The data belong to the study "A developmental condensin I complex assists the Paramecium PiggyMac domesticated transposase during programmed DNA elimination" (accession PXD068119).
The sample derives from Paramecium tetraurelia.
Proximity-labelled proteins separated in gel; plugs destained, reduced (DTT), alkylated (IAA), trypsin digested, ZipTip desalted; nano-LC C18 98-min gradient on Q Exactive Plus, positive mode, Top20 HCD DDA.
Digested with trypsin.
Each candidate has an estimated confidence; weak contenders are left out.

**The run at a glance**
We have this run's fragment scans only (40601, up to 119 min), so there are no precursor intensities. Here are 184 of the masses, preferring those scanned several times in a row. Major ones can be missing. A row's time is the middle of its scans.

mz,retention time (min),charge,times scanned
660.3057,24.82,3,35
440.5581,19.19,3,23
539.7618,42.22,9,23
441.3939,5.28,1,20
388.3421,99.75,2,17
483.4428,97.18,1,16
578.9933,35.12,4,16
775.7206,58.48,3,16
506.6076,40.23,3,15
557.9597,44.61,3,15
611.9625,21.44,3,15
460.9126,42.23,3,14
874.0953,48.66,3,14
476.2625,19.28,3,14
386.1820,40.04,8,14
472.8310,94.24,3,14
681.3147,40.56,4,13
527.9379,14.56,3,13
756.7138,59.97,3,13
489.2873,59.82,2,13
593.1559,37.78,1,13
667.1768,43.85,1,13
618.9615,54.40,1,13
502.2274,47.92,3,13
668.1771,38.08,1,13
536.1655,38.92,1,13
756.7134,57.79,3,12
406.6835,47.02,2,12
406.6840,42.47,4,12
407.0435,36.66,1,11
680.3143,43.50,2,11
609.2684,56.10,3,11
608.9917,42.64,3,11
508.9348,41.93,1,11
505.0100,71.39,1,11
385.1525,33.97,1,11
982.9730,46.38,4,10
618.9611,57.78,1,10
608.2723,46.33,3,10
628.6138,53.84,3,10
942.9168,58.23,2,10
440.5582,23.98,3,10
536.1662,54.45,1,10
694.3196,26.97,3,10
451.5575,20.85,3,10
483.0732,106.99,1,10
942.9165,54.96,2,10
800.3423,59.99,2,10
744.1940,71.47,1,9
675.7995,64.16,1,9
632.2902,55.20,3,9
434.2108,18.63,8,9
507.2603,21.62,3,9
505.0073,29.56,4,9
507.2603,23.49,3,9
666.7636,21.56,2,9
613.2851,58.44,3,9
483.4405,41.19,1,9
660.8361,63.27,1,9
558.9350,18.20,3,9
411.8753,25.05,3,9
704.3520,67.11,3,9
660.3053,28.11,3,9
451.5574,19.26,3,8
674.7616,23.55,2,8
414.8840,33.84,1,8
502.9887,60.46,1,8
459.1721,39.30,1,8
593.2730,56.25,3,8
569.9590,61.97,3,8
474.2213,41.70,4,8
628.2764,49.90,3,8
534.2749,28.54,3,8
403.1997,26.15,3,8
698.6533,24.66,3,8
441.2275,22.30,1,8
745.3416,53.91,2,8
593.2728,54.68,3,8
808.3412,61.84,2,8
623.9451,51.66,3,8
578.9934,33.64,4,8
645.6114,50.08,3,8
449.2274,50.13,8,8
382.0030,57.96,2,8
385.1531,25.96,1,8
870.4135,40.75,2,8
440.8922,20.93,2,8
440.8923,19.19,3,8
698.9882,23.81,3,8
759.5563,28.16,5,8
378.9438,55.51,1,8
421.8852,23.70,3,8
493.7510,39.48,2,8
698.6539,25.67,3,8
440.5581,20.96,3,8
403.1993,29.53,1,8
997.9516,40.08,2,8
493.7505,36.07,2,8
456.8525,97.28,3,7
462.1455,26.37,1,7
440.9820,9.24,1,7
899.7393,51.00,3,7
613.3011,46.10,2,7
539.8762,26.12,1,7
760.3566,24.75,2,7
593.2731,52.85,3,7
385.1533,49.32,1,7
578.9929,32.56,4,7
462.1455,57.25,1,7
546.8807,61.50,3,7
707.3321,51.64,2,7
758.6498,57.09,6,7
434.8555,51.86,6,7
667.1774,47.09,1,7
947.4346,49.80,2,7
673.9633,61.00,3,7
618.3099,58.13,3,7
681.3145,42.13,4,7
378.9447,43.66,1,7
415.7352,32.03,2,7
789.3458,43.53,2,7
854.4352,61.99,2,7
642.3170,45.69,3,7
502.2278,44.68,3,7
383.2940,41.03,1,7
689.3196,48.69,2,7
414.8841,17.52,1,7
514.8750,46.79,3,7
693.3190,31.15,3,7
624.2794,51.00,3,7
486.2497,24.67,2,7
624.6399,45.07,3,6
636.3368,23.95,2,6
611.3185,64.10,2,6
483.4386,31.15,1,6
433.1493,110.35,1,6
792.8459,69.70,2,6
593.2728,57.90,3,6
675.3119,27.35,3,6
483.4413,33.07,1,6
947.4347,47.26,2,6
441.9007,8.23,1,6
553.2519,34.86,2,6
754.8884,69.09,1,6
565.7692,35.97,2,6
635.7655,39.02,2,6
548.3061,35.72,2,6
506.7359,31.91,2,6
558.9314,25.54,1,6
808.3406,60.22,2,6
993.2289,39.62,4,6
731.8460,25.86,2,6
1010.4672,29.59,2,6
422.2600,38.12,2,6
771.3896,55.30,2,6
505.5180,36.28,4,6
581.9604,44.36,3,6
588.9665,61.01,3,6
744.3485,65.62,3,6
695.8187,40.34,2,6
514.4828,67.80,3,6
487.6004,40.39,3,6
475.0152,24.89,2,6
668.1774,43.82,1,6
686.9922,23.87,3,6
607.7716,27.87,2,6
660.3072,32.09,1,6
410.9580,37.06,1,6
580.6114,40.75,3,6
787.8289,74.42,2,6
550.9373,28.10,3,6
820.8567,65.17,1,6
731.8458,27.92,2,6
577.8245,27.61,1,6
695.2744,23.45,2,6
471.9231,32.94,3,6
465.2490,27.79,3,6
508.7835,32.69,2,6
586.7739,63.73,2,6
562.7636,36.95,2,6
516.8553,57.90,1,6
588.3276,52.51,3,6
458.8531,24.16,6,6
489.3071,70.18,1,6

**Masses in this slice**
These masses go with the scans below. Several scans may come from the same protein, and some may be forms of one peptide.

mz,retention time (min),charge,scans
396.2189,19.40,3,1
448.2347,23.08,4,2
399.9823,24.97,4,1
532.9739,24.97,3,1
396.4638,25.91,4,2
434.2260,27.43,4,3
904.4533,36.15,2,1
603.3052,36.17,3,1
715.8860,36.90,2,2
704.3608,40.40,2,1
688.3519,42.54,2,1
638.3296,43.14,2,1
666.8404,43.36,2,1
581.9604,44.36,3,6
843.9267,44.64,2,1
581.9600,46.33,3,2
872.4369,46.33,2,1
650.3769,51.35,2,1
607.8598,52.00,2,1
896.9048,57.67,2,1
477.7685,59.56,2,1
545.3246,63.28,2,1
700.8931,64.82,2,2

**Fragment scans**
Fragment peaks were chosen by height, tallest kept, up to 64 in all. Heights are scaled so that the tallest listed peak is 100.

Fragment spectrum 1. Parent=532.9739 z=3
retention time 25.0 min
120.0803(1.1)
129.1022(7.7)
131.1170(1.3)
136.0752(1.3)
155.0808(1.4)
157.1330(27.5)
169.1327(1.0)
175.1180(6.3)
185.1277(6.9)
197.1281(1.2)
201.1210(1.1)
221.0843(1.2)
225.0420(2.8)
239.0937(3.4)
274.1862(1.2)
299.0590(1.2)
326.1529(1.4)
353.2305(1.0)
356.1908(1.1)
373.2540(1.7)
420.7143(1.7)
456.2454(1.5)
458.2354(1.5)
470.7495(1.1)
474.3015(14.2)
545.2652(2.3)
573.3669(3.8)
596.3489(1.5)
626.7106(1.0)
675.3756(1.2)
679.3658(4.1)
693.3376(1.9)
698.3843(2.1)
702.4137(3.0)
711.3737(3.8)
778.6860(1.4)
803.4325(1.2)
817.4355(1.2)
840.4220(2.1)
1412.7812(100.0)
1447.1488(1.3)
Best candidate: ALPVRKDDEVTVVR
Reliability: 99%
Identified fragments:
157.1330 → a2
169.1327 → int(PV-28)
175.1180 → y1
185.1277 → b2
197.1281 → int(PV)
201.1210 → int(VT)
274.1862 → y2
353.2305 → int(PVR)
373.2540 → y3
474.3015 → y4
573.3669 → y5
596.3489 → int(PVRKD)
698.3843 → y12-17^2
702.4137 → y6
711.3737 → int(PVRKDD)
817.4355 → y7
1412.7812 → y12

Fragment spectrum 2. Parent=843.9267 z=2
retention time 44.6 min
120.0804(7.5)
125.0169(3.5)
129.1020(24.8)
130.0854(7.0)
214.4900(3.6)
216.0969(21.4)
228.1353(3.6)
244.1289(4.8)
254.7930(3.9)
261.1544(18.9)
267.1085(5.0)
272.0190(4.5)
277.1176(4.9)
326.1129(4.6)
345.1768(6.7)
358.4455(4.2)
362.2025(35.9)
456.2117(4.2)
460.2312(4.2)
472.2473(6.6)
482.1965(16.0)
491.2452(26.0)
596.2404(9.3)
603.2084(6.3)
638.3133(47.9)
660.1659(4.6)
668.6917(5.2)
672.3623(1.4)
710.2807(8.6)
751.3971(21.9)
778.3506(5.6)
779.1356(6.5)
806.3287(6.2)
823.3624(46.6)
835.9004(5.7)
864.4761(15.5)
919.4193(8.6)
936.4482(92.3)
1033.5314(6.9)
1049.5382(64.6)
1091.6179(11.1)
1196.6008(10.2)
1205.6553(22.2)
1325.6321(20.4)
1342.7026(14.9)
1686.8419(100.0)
Best candidate: SQEHNNLLIFETNK
Reliability: 99%
Identified fragments:
120.0804 → Imm-F
129.1020 → y1-18
130.0854 → y1-17
216.0969 → b2
228.1353 → int(NL)
244.1289 → y2-17
261.1544 → y2
267.1085 → int(EH)
277.1176 → int(FE)
345.1768 → y3-17
362.2025 → y3
482.1965 → b4
491.2452 → y4
596.2404 → b5
638.3133 → y5
710.2807 → b6
751.3971 → y6
806.3287 → b7-17
823.3624 → b7
864.4761 → y7
919.4193 → b8-17
936.4482 → b8
1049.5382 → b9
1091.6179 → y9
1196.6008 → b10
1205.6553 → y10
1325.6321 → b11
1342.7026 → y11
1686.8419 → parent

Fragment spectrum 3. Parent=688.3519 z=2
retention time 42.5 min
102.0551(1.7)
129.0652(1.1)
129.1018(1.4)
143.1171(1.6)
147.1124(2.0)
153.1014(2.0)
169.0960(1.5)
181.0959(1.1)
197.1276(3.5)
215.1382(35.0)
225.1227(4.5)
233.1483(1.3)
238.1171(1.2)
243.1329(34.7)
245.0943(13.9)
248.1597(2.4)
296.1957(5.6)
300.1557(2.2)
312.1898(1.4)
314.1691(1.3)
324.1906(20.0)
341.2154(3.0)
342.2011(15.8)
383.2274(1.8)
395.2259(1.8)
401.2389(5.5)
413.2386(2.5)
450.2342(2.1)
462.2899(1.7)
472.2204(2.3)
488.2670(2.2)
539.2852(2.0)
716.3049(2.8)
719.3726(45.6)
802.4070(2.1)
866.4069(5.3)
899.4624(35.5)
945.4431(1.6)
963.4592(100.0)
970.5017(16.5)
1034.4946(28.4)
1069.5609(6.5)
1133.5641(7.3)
Best candidate: EIVAPM(ox)PC(cam)TLTK
Reliability: 99%
Identified fragments:
102.0551 → a1
129.1018 → y1-18
147.1124 → y1
169.0960 → int(AP)
215.1382 → a2
225.1227 → b2-18
243.1329 → b2
245.0943 → int(PM(ox))
248.1597 → y2
324.1906 → b3-18
342.2011 → b3
395.2259 → b4-18
413.2386 → b4
462.2899 → y4
472.2204 → int(PC(cam)TL)
716.3049 → int(PM(ox)PC(cam)TL)
719.3726 → y6
802.4070 → y7-64
866.4069 → y7
899.4624 → y8-64
945.4431 → y8-18
963.4592 → y8
970.5017 → y9-64
1034.4946 → y9
1069.5609 → y10-64
1133.5641 → y10

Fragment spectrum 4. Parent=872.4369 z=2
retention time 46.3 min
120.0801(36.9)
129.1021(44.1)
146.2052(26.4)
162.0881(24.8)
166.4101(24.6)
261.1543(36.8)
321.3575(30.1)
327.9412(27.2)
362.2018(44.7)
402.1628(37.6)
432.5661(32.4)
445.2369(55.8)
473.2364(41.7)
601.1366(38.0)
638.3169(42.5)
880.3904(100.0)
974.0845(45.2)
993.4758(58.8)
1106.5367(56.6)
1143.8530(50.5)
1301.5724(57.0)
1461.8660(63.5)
Best candidate: SQE(cam)HNNLLIFETNK
Reliability: 20%
Also possible: (cam)-SQEHNNLLIFETNK, probability 15%; SQEH(cam)NNLLIFETNK, probability 5%; something unlisted, probability 60%
The peaks do not settle the modification site.
Identified fragments, assuming the first:
120.0801 → Imm-F
129.1021 → y1-18
261.1543 → y2
362.2018 → y3
402.1628 → b3
473.2364 → y4-18
638.3169 → y5
880.3904 → b7
993.4758 → b8

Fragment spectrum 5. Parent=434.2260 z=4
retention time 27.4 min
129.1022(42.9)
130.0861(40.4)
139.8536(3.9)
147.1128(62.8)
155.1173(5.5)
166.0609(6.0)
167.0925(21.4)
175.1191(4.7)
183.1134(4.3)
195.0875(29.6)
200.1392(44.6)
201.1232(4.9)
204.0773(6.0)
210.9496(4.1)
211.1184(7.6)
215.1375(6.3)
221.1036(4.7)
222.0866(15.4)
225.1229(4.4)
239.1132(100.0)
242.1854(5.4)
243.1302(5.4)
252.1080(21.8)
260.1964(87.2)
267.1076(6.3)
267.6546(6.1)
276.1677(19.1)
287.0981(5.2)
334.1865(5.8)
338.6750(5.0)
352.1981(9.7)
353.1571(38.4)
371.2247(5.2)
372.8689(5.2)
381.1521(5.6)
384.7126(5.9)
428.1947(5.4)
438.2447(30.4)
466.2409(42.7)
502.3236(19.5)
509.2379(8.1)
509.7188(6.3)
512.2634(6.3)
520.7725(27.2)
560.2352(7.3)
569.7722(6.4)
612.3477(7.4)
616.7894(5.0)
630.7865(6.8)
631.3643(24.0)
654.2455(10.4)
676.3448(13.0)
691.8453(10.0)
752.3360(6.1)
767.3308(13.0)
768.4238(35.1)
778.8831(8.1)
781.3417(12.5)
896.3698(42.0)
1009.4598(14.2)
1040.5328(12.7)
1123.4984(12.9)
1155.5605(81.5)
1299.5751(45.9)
Best candidate: ITHNIN(deam)GNTHELEIK
Reliability: 98%
Identified fragments:
129.1022 → y1-18
130.0861 → y1-17
147.1128 → y1
211.1184 → int(TH-28)
215.1375 → b2
221.1036 → int(TH-18)
239.1132 → int(TH)
242.1854 → y2-18
252.1080 → int(HN)
260.1964 → y2
267.1076 → int(HE)
287.0981 → int(N(deam)GN)
334.1865 → b3-18
338.6750 → b6-18^2
352.1981 → b3
353.1571 → int(THN)
371.2247 → y3-18
384.7126 → y6^2
438.2447 → a4
466.2409 → b4
502.3236 → y4
509.2379 → int(HELE)
512.2634 → y9-17^2
520.7725 → y9^2
569.7722 → y10-17^2
616.7894 → b11^2
631.3643 → y5
676.3448 → b6-18
691.8453 → y12^2
768.4238 → y6
1040.5328 → y9
1155.5605 → y10

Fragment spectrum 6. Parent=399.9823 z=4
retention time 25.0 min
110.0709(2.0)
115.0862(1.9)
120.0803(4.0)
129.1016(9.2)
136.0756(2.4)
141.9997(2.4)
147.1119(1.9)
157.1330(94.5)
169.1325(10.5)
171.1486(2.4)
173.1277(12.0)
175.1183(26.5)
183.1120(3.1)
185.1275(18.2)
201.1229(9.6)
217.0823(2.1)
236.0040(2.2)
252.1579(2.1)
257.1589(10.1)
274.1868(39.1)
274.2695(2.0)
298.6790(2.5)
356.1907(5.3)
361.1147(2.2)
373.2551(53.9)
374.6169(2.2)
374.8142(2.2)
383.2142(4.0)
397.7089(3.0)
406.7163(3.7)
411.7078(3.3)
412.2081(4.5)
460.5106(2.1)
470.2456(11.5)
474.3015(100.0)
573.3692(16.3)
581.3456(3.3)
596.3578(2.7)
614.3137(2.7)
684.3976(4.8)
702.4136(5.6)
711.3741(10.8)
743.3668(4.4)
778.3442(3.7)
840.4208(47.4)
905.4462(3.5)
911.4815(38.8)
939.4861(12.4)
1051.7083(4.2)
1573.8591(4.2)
Same neutral mass as scan 1, in a different charge state and at about the same time. The peaks in common include that scan's b2, y1, y2, y3, y4, y5 and y6.
Best candidate: ALPVRKDDEVTVVR
Reliability: 99%
Identified fragments:
157.1330 → a2
173.1277 → int(VT-28)
175.1183 → y1
183.1120 → int(VT-18)
185.1275 → b2
201.1229 → int(VT)
257.1589 → y2-17
274.1868 → y2
373.2551 → y3
474.3015 → y4
573.3692 → y5
684.3976 → y6-18
702.4136 → y6
711.3741 → int(PVRKDD)

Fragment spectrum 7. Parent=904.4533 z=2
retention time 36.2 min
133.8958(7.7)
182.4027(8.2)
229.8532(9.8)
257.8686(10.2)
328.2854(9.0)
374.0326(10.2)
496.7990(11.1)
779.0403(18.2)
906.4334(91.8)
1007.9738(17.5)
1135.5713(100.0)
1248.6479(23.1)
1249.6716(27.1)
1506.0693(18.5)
Best candidate: ASQC(cam)IITKPYLNEDR
Reliability: 60%
Also possible: something unlisted, probability 40%
Identified fragments:
906.4334 → y7
1135.5713 → y9
1248.6479 → y10

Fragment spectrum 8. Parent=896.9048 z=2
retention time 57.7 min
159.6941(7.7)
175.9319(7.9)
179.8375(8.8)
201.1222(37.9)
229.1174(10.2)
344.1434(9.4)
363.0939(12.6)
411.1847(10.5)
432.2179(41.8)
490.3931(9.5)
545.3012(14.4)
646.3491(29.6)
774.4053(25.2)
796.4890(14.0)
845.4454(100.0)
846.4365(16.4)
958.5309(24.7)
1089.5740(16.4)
Best candidate: DIDSC(cam)DELAQTIQER
Reliability: 99%
Identified fragments:
201.1222 → a2
229.1174 → b2
344.1434 → b3
363.0939 → int(DSC(cam))
432.2179 → y3
545.3012 → y4
646.3491 → y5
774.4053 → y6
845.4454 → y7
958.5309 → y8

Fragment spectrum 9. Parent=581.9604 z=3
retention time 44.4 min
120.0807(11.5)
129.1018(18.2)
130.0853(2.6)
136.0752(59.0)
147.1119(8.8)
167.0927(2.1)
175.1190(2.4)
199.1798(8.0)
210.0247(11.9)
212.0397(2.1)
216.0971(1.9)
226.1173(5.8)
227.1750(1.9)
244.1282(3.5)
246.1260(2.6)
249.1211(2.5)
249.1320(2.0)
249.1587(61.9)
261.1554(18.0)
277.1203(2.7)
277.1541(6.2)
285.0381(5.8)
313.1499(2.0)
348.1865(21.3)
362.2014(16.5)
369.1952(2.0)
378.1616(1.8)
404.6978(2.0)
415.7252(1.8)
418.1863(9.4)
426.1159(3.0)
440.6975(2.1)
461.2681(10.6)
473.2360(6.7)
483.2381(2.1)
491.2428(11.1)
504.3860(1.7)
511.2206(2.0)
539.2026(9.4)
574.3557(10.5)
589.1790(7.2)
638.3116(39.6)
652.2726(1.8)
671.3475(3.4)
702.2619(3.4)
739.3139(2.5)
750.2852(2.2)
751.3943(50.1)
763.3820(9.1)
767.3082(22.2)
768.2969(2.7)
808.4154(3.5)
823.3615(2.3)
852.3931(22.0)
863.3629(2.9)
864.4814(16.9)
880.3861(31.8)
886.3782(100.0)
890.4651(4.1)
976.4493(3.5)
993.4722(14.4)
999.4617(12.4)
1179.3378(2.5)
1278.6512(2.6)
Best candidate: SQEH(cam)NNLLIFETNK
Reliability: 50%
Also possible: SQE(cam)HNNLLIFETNK, probability 25%; something unlisted, probability 25%
The peaks do not settle the modification site.
Identified fragments, assuming the first:
120.0807 → Imm-F
129.1018 → y1-18
130.0853 → y1-17
147.1119 → y1
216.0971 → b2
244.1282 → y2-17
246.1260 → y4^2
261.1554 → y2
362.2014 → y3
378.1616 → int(FET)
440.6975 → b7^2
473.2360 → y4-18
491.2428 → y4
638.3116 → y5
739.3139 → a6
750.2852 → b6-17
751.3943 → y6
767.3082 → b6
852.3931 → a7
863.3629 → b7-17
864.4814 → y7
880.3861 → b7
976.4493 → b8-17
993.4722 → b8

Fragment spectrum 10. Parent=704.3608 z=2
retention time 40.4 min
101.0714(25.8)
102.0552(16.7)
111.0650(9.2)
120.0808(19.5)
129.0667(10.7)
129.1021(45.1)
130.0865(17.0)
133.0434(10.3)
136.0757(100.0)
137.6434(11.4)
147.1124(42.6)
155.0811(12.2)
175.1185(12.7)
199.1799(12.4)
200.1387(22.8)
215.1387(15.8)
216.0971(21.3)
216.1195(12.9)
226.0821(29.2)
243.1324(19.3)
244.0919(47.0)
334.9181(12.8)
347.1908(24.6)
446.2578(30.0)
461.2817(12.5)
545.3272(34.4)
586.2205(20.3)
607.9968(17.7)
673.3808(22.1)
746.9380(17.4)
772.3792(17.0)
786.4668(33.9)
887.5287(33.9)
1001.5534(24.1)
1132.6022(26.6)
Best candidate: ENYNTIQVVAEK
Reliability: 99%
Identified fragments:
101.0714 → Imm-Q
102.0552 → a1
129.1021 → y1-18
130.0865 → y1-17
136.0757 → Imm-Y
147.1124 → y1
215.1387 → int(TI)
216.0971 → a2
226.0821 → b2-18
244.0919 → b2
347.1908 → y3
446.2578 → y4
545.3272 → y5
673.3808 → y6
786.4668 → y7
1001.5534 → y9

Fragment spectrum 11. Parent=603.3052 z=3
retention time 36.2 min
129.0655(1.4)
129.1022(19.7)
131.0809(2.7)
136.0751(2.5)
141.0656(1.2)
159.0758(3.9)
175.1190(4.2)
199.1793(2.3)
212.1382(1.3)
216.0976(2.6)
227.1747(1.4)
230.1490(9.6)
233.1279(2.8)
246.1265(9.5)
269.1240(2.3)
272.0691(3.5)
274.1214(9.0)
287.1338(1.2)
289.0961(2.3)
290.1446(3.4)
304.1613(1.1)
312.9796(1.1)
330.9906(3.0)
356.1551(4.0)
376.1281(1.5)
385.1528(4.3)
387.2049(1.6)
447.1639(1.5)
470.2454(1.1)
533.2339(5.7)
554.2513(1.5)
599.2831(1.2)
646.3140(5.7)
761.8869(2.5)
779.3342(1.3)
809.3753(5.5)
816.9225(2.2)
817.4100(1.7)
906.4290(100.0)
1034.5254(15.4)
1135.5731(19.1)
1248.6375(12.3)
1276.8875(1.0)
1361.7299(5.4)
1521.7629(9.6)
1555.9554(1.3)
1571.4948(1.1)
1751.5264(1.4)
Best candidate: ASQC(cam)IITKPYLNEDR
Reliability: 99%
Identified fragments:
131.0809 → a2
136.0751 → Imm-Y
141.0656 → b2-18
159.0758 → b2
175.1190 → y1
199.1793 → int(II-28)
212.1382 → int(TK-18)
216.0976 → int(SQ)
227.1747 → int(II)
230.1490 → int(TK)
246.1265 → int(C(cam)I-28)
269.1240 → b3-18
274.1214 → int(C(cam)I)
287.1338 → b3
289.0961 → int(QC(cam))
290.1446 → y2
376.1281 → int(SQC(cam))
387.2049 → int(C(cam)II)
447.1639 → b4
533.2339 → y4
646.3140 → y5
809.3753 → y6
906.4290 → y7
1034.5254 → y8
1135.5731 → y9
1248.6375 → y10
1361.7299 → y11
1521.7629 → y12

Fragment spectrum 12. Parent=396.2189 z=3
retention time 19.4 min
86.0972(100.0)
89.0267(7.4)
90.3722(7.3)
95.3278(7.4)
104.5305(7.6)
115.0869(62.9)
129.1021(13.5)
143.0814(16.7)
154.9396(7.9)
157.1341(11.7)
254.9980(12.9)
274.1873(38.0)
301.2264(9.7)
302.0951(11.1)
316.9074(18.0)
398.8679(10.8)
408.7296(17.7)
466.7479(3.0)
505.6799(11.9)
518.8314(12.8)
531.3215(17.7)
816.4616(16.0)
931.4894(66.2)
Best candidate: AAIDGEVKEVR
Reliability: 99%
Identified fragments:
86.0972 → Imm-L/I
115.0869 → a2
143.0814 → b2
274.1873 → y2
408.7296 → y7^2
531.3215 → y4
816.4616 → y7
931.4894 → y8

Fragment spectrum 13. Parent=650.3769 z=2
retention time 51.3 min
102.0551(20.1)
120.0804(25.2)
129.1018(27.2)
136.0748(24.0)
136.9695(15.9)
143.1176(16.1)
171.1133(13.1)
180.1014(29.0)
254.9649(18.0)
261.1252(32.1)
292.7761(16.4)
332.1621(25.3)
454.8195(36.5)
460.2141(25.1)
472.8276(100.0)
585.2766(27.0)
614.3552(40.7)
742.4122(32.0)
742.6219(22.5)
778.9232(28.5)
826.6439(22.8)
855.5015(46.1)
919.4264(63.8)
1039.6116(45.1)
Best candidate: IM(ox)ALLQPGVSVR
Reliability: 90%
Identified fragments:
261.1252 → b2
332.1621 → b3
614.3552 → y6
742.4122 → y7
855.5015 → y8
1039.6116 → y10

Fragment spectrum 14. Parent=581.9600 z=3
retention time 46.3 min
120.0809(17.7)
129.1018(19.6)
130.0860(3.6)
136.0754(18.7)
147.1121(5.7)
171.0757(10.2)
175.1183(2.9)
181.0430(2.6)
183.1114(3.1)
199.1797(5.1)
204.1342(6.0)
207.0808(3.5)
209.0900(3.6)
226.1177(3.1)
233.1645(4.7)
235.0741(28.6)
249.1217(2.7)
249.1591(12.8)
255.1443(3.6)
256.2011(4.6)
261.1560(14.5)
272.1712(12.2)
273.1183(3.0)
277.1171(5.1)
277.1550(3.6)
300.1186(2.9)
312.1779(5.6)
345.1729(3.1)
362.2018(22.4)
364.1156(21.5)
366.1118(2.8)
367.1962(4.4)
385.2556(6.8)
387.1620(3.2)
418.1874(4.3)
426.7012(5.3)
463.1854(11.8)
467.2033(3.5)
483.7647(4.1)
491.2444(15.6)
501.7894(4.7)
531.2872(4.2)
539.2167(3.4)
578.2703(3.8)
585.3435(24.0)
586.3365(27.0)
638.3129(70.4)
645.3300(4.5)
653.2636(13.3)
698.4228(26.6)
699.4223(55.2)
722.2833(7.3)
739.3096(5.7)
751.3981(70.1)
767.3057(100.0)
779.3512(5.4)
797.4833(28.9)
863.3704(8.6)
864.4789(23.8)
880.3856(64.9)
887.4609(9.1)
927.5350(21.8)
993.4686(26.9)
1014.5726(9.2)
Compared with scan 2, the neutral mass is about 57.02 Da heavier. The peaks in common include that scan's y2, y3, y4, y5, y6 and y7. Shifted by that mass: scan 2's b2 to 273.1183, b4 to 539.2167, b5 to 653.2636, b6 to 767.3057, b7 to 880.3856.
Best candidate: (cam)-SQEHNNLLIFETNK
Reliability: 65%
Also possible: something unlisted, probability 35%
Identified fragments:
120.0809 → Imm-F
129.1018 → y1-18
130.0860 → y1-17
147.1121 → y1
249.1217 → int(FE-28)
261.1560 → y2
273.1183 → b2
277.1171 → int(FE)
345.1729 → y3-17
362.2018 → y3
367.1962 → y6-18^2
491.2444 → y4
539.2167 → b4
638.3129 → y5
653.2636 → b5
739.3096 → a6
751.3981 → y6
767.3057 → b6
863.3704 → b7-17
864.4789 → y7
880.3856 → b7
993.4686 → b8

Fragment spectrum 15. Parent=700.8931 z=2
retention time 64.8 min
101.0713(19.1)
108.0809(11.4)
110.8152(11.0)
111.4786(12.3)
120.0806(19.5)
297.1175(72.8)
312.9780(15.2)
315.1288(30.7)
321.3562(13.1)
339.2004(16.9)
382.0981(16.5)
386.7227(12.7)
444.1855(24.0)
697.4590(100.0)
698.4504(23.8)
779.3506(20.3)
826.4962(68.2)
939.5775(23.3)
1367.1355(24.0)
Best candidate: EGQFIEPGALIVK
Reliability: 90%
Identified fragments:
101.0713 → Imm-Q
120.0806 → Imm-F
297.1175 → b3-18
315.1288 → b3
339.2004 → int(PGAL)
444.1855 → b4-18
697.4590 → y7
826.4962 → y8
939.5775 → y9

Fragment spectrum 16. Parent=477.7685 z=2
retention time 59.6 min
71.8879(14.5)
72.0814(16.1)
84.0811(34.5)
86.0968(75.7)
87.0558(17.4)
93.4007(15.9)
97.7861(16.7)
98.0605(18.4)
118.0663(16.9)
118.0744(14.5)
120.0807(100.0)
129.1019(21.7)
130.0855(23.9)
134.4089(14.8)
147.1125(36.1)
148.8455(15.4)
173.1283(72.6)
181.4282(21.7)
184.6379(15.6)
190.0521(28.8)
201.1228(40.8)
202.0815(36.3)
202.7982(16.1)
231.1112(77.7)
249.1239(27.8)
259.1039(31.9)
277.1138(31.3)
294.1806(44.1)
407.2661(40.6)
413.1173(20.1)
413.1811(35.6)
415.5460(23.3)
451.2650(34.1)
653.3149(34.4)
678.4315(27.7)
Best candidate: EFATVLFK
Reliability: 90%
Identified fragments:
72.0814 → Imm-V
84.0811 → Imm-K-17
86.0968 → Imm-L/I
120.0807 → Imm-F
129.1019 → y1-18
130.0855 → y1-17
147.1125 → y1
173.1283 → int(TV-28)
201.1228 → int(TV)
249.1239 → a2
259.1039 → b2-18
277.1138 → b2
294.1806 → y2
407.2661 → y3
678.4315 → y6

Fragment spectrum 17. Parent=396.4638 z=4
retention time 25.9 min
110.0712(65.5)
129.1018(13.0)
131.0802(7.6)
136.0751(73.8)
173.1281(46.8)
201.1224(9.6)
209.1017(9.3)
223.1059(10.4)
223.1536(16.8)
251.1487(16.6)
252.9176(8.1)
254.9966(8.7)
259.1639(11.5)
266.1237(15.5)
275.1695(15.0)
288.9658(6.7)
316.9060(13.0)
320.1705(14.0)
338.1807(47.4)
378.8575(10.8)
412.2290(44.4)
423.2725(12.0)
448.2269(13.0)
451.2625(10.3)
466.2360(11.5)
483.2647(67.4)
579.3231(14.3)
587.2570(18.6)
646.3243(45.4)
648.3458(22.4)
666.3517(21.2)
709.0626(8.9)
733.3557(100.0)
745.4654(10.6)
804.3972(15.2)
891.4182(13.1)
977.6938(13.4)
Best candidate: LSLHIQSASYAHQK
Reliability: 98%
Identified fragments:
110.0712 → Imm-H
129.1018 → y1-18
136.0751 → Imm-Y
173.1281 → a2
201.1224 → b2
209.1017 → int(AH)
223.1536 → int(LH-28)
251.1487 → int(LH)
266.1237 → int(HQ)
275.1695 → y2
320.1705 → int(SLH-18)
338.1807 → int(SLH)
412.2290 → y3
451.2625 → b4
466.2360 → y4-17
483.2647 → y4
646.3243 → y5
733.3557 → y6
804.3972 → y7
891.4182 → y8

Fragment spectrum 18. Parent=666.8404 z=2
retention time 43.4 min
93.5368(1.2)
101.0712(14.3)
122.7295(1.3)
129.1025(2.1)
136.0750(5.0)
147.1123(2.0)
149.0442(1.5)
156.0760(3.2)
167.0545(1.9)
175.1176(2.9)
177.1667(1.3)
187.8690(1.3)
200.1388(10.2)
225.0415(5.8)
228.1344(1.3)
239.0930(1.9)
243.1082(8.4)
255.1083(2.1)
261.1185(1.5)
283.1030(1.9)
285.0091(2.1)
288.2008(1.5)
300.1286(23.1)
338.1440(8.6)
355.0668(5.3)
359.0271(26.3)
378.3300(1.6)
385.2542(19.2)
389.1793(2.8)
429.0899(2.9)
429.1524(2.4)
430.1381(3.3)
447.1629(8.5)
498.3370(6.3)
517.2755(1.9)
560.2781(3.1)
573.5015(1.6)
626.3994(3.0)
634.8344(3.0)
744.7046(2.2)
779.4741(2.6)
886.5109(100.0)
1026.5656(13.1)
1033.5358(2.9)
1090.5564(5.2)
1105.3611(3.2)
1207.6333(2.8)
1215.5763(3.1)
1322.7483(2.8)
Best candidate: (cam)-ANGM(ox)PYQIPIR
Reliability: 65%
Also possible: something unlisted, probability 35%
Identified fragments:
101.0712 → a1
136.0750 → Imm-Y
175.1176 → y1
243.1082 → b2
283.1030 → b3-17
288.2008 → y2
300.1286 → b3
385.2542 → y3
389.1793 → int(PYQ)
429.1524 → b4-18
430.1381 → b4-17
447.1629 → b4
498.3370 → y4
517.2755 → y8^2
626.3994 → y5
634.8344 → parent-64^2
886.5109 → y7
1026.5656 → y9-64
1033.5358 → y8
1090.5564 → y9

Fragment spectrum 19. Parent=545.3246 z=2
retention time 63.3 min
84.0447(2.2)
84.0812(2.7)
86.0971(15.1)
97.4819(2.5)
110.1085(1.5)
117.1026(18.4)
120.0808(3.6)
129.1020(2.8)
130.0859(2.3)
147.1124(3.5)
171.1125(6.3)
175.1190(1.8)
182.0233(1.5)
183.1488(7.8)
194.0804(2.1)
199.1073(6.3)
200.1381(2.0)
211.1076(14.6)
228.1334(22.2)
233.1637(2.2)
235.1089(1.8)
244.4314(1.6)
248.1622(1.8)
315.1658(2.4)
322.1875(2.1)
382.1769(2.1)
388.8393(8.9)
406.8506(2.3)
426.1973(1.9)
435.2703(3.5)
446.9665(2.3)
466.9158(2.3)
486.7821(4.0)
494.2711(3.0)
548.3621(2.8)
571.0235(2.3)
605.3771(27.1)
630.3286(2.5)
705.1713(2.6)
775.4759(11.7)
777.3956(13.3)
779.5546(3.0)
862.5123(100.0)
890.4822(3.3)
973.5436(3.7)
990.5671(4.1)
Best candidate: VQSGIGLLFR
Reliability: 99%
Identified fragments:
84.0447 → Imm-Q-17
86.0971 → Imm-L/I
120.0808 → Imm-F
171.1125 → int(GI)
175.1190 → y1
200.1381 → a2
211.1076 → b2-17
228.1334 → b2
315.1658 → b3
322.1875 → y2
435.2703 → y3
486.7821 → y9-18^2
548.3621 → y4
605.3771 → y5
775.4759 → y7
862.5123 → y8
973.5436 → y9-17
990.5671 → y9

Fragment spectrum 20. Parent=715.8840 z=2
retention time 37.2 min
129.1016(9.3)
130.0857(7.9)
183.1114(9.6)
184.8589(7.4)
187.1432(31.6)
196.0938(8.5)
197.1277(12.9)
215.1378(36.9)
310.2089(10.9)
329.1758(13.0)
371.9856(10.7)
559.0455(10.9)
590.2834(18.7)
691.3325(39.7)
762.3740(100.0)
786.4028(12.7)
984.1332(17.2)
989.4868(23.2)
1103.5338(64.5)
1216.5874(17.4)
Best candidate: LTLNNLATNQNSK
Reliability: 99%
Identified fragments:
129.1016 → y1-18
130.0857 → y1-17
187.1432 → a2
197.1277 → b2-18
215.1378 → b2
310.2089 → b3-18
590.2834 → y5
691.3325 → y6
762.3740 → y7
989.4868 → y9
1103.5338 → y10

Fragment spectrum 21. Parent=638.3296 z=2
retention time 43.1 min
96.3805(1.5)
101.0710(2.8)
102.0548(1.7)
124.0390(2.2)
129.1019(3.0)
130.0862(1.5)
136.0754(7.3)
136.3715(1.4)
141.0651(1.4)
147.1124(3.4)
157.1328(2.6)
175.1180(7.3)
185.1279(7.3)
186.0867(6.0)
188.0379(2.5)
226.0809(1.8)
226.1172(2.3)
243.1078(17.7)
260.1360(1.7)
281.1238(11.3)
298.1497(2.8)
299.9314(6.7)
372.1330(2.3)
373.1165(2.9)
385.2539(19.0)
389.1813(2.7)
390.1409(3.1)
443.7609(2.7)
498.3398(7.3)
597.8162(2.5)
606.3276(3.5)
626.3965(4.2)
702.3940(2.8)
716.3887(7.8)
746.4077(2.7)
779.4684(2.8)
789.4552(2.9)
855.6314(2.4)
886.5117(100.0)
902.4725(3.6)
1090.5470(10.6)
Best candidate: ANGM(ox)PYQIPIR
Reliability: 99%
Identified fragments:
101.0710 → Imm-Q
136.0754 → Imm-Y
175.1180 → y1
186.0867 → b2
226.0809 → b3-17
243.1078 → b3
372.1330 → b4-18
373.1165 → b4-17
385.2539 → y3
389.1813 → int(PYQ)
390.1409 → b4
443.7609 → y7^2
498.3398 → y4
606.3276 → parent-64^2
626.3965 → y5
789.4552 → y6
886.5117 → y7

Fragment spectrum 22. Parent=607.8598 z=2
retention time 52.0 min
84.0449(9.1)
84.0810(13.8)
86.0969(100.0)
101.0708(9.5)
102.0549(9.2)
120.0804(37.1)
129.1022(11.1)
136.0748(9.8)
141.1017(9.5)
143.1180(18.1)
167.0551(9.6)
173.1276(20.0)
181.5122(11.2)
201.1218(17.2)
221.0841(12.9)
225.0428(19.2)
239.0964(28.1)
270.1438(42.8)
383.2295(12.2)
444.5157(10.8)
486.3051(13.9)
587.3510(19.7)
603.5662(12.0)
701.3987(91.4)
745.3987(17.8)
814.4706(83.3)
Best candidate: LSSILNTPTIR
Reliability: 99%
Identified fragments:
86.0969 → Imm-L/I
173.1276 → a2
201.1218 → b2
270.1438 → b3-18
383.2295 → b4-18
486.3051 → y4
587.3510 → y5
701.3987 → y6
814.4706 → y7

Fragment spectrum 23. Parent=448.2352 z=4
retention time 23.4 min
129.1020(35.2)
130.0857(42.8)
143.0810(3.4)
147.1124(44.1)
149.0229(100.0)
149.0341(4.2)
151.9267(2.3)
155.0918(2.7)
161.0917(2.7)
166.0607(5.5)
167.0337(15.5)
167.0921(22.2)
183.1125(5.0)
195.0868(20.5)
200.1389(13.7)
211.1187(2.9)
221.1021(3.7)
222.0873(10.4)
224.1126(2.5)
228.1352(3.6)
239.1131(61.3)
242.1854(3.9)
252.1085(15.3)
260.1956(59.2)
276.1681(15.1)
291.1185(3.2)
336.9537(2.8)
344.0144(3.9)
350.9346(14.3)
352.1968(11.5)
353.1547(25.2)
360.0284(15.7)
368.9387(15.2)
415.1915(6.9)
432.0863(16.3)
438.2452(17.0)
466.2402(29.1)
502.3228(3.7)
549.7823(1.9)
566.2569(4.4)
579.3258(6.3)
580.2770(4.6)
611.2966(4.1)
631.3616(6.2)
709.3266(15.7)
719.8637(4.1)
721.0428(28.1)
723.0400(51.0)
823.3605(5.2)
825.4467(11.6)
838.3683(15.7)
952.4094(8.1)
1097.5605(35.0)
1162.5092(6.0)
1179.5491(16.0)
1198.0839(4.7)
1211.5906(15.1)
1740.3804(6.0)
Against scan 5, the neutral mass is about 56.04 Da heavier. Recurring here: that scan's b3, b4, y1, y2, y4 and y5. Moved by the same mass, divided by the ion's charge: scan 5's y10 to 1211.5906, y12^2 to 719.8637.
Best candidate: ITHNINGNTH(cam)ELEIK
Reliability: 90%
Identified fragments:
129.1020 → y1-18
130.0857 → y1-17
147.1124 → y1
242.1854 → y2-18
260.1956 → y2
352.1968 → b3
353.1547 → int(THN)
438.2452 → a4
466.2402 → b4
502.3228 → y4
566.2569 → int(H(cam)ELE)
579.3258 → b5
580.2770 → b10^2
631.3616 → y5
719.8637 → y12^2
825.4467 → y6
1097.5605 → y9
1211.5906 → y10

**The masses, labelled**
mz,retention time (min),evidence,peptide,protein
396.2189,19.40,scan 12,AAIDGEVKEVR,Uncharacterized protein (A0D718)
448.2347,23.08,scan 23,ITHNINGNTH(cam)ELEIK,Uncharacterized protein (A0D718)
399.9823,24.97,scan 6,ALPVRKDDEVTVVR,KOW domain-containing protein (A0E951)
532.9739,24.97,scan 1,ALPVRKDDEVTVVR,KOW domain-containing protein (A0E951)
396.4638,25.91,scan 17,LSLHIQSASYAHQK,Uncharacterized protein (A0D718)
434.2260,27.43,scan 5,ITHNIN(deam)GNTHELEIK,Uncharacterized protein (A0D718)
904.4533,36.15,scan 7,ASQC(cam)IITKPYLNEDR (uncertain),"KOW domain-containing protein (A0E951), if the peptide is right"
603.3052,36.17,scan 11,ASQC(cam)IITKPYLNEDR,KOW domain-containing protein (A0E951)
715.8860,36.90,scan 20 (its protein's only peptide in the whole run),LTLNNLATNQNSK,Uncharacterized protein (A0CLV8) (rests on one peptide)
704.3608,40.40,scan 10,ENYNTIQVVAEK,aspartate--tRNA ligase (A0DA89)
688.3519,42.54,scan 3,EIVAPM(ox)PC(cam)TLTK,Uncharacterized protein (A0D718)
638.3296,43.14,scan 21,ANGM(ox)PYQIPIR,KOW domain-containing protein (A0E951)
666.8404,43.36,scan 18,(cam)-ANGM(ox)PYQIPIR (uncertain),"KOW domain-containing protein (A0E951), if the peptide is right"
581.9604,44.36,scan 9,SQEH(cam)NNLLIFETNK (only a guess),"Uncharacterized protein (A0D718), if the peptide is right"
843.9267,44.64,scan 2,SQEHNNLLIFETNK,Uncharacterized protein (A0D718)
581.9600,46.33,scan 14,(cam)-SQEHNNLLIFETNK (uncertain),"Uncharacterized protein (A0D718), if the peptide is right"
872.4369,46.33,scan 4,SQE(cam)HNNLLIFETNK (only a guess),"Uncharacterized protein (A0D718), if the peptide is right"
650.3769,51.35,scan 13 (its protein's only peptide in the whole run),IM(ox)ALLQPGVSVR,Pre-mRNA-splicing factor 38 (A0CFN0) (rests on one peptide)
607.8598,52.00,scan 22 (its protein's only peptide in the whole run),LSSILNTPTIR,WASH complex subunit strumpellin (A0DY11) (rests on one peptide)
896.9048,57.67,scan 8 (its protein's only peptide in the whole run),DIDSC(cam)DELAQTIQER,GSPATT00020990001 (rests on one peptide)
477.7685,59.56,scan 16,EFATVLFK,CP-type G domain-containing protein (A0BXK3)
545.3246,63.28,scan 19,VQSGIGLLFR,aspartate--tRNA ligase (A0DA89)
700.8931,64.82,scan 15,EGQFIEPGALIVK,Uncharacterized protein (A0D718)

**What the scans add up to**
- Scans 1, 6, 11 and 21: 3 peptides of KOW domain-containing protein (GSPATT00024549001, A0E951). These scans cover residues 46-59 and 89-114 of its 144 residues. Scans 7 and 18 may belong here too.
- Scans 2, 3, 5, 12, 15, 17 and 23: 6 peptides of Uncharacterized protein (GSPATT00001876001, A0D718). These scans cover residues 495-508, 512-526, 538-551, 598-609, 638-648 and 651-663 of its 665 residues. Scans 4, 9 and 14 may belong here too.
- Scans 10 and 19: 2 peptides of aspartate--tRNA ligase (GSPATT00014863001, A0DA89). These scans cover residues 118-129 and 261-270 of its 564 residues.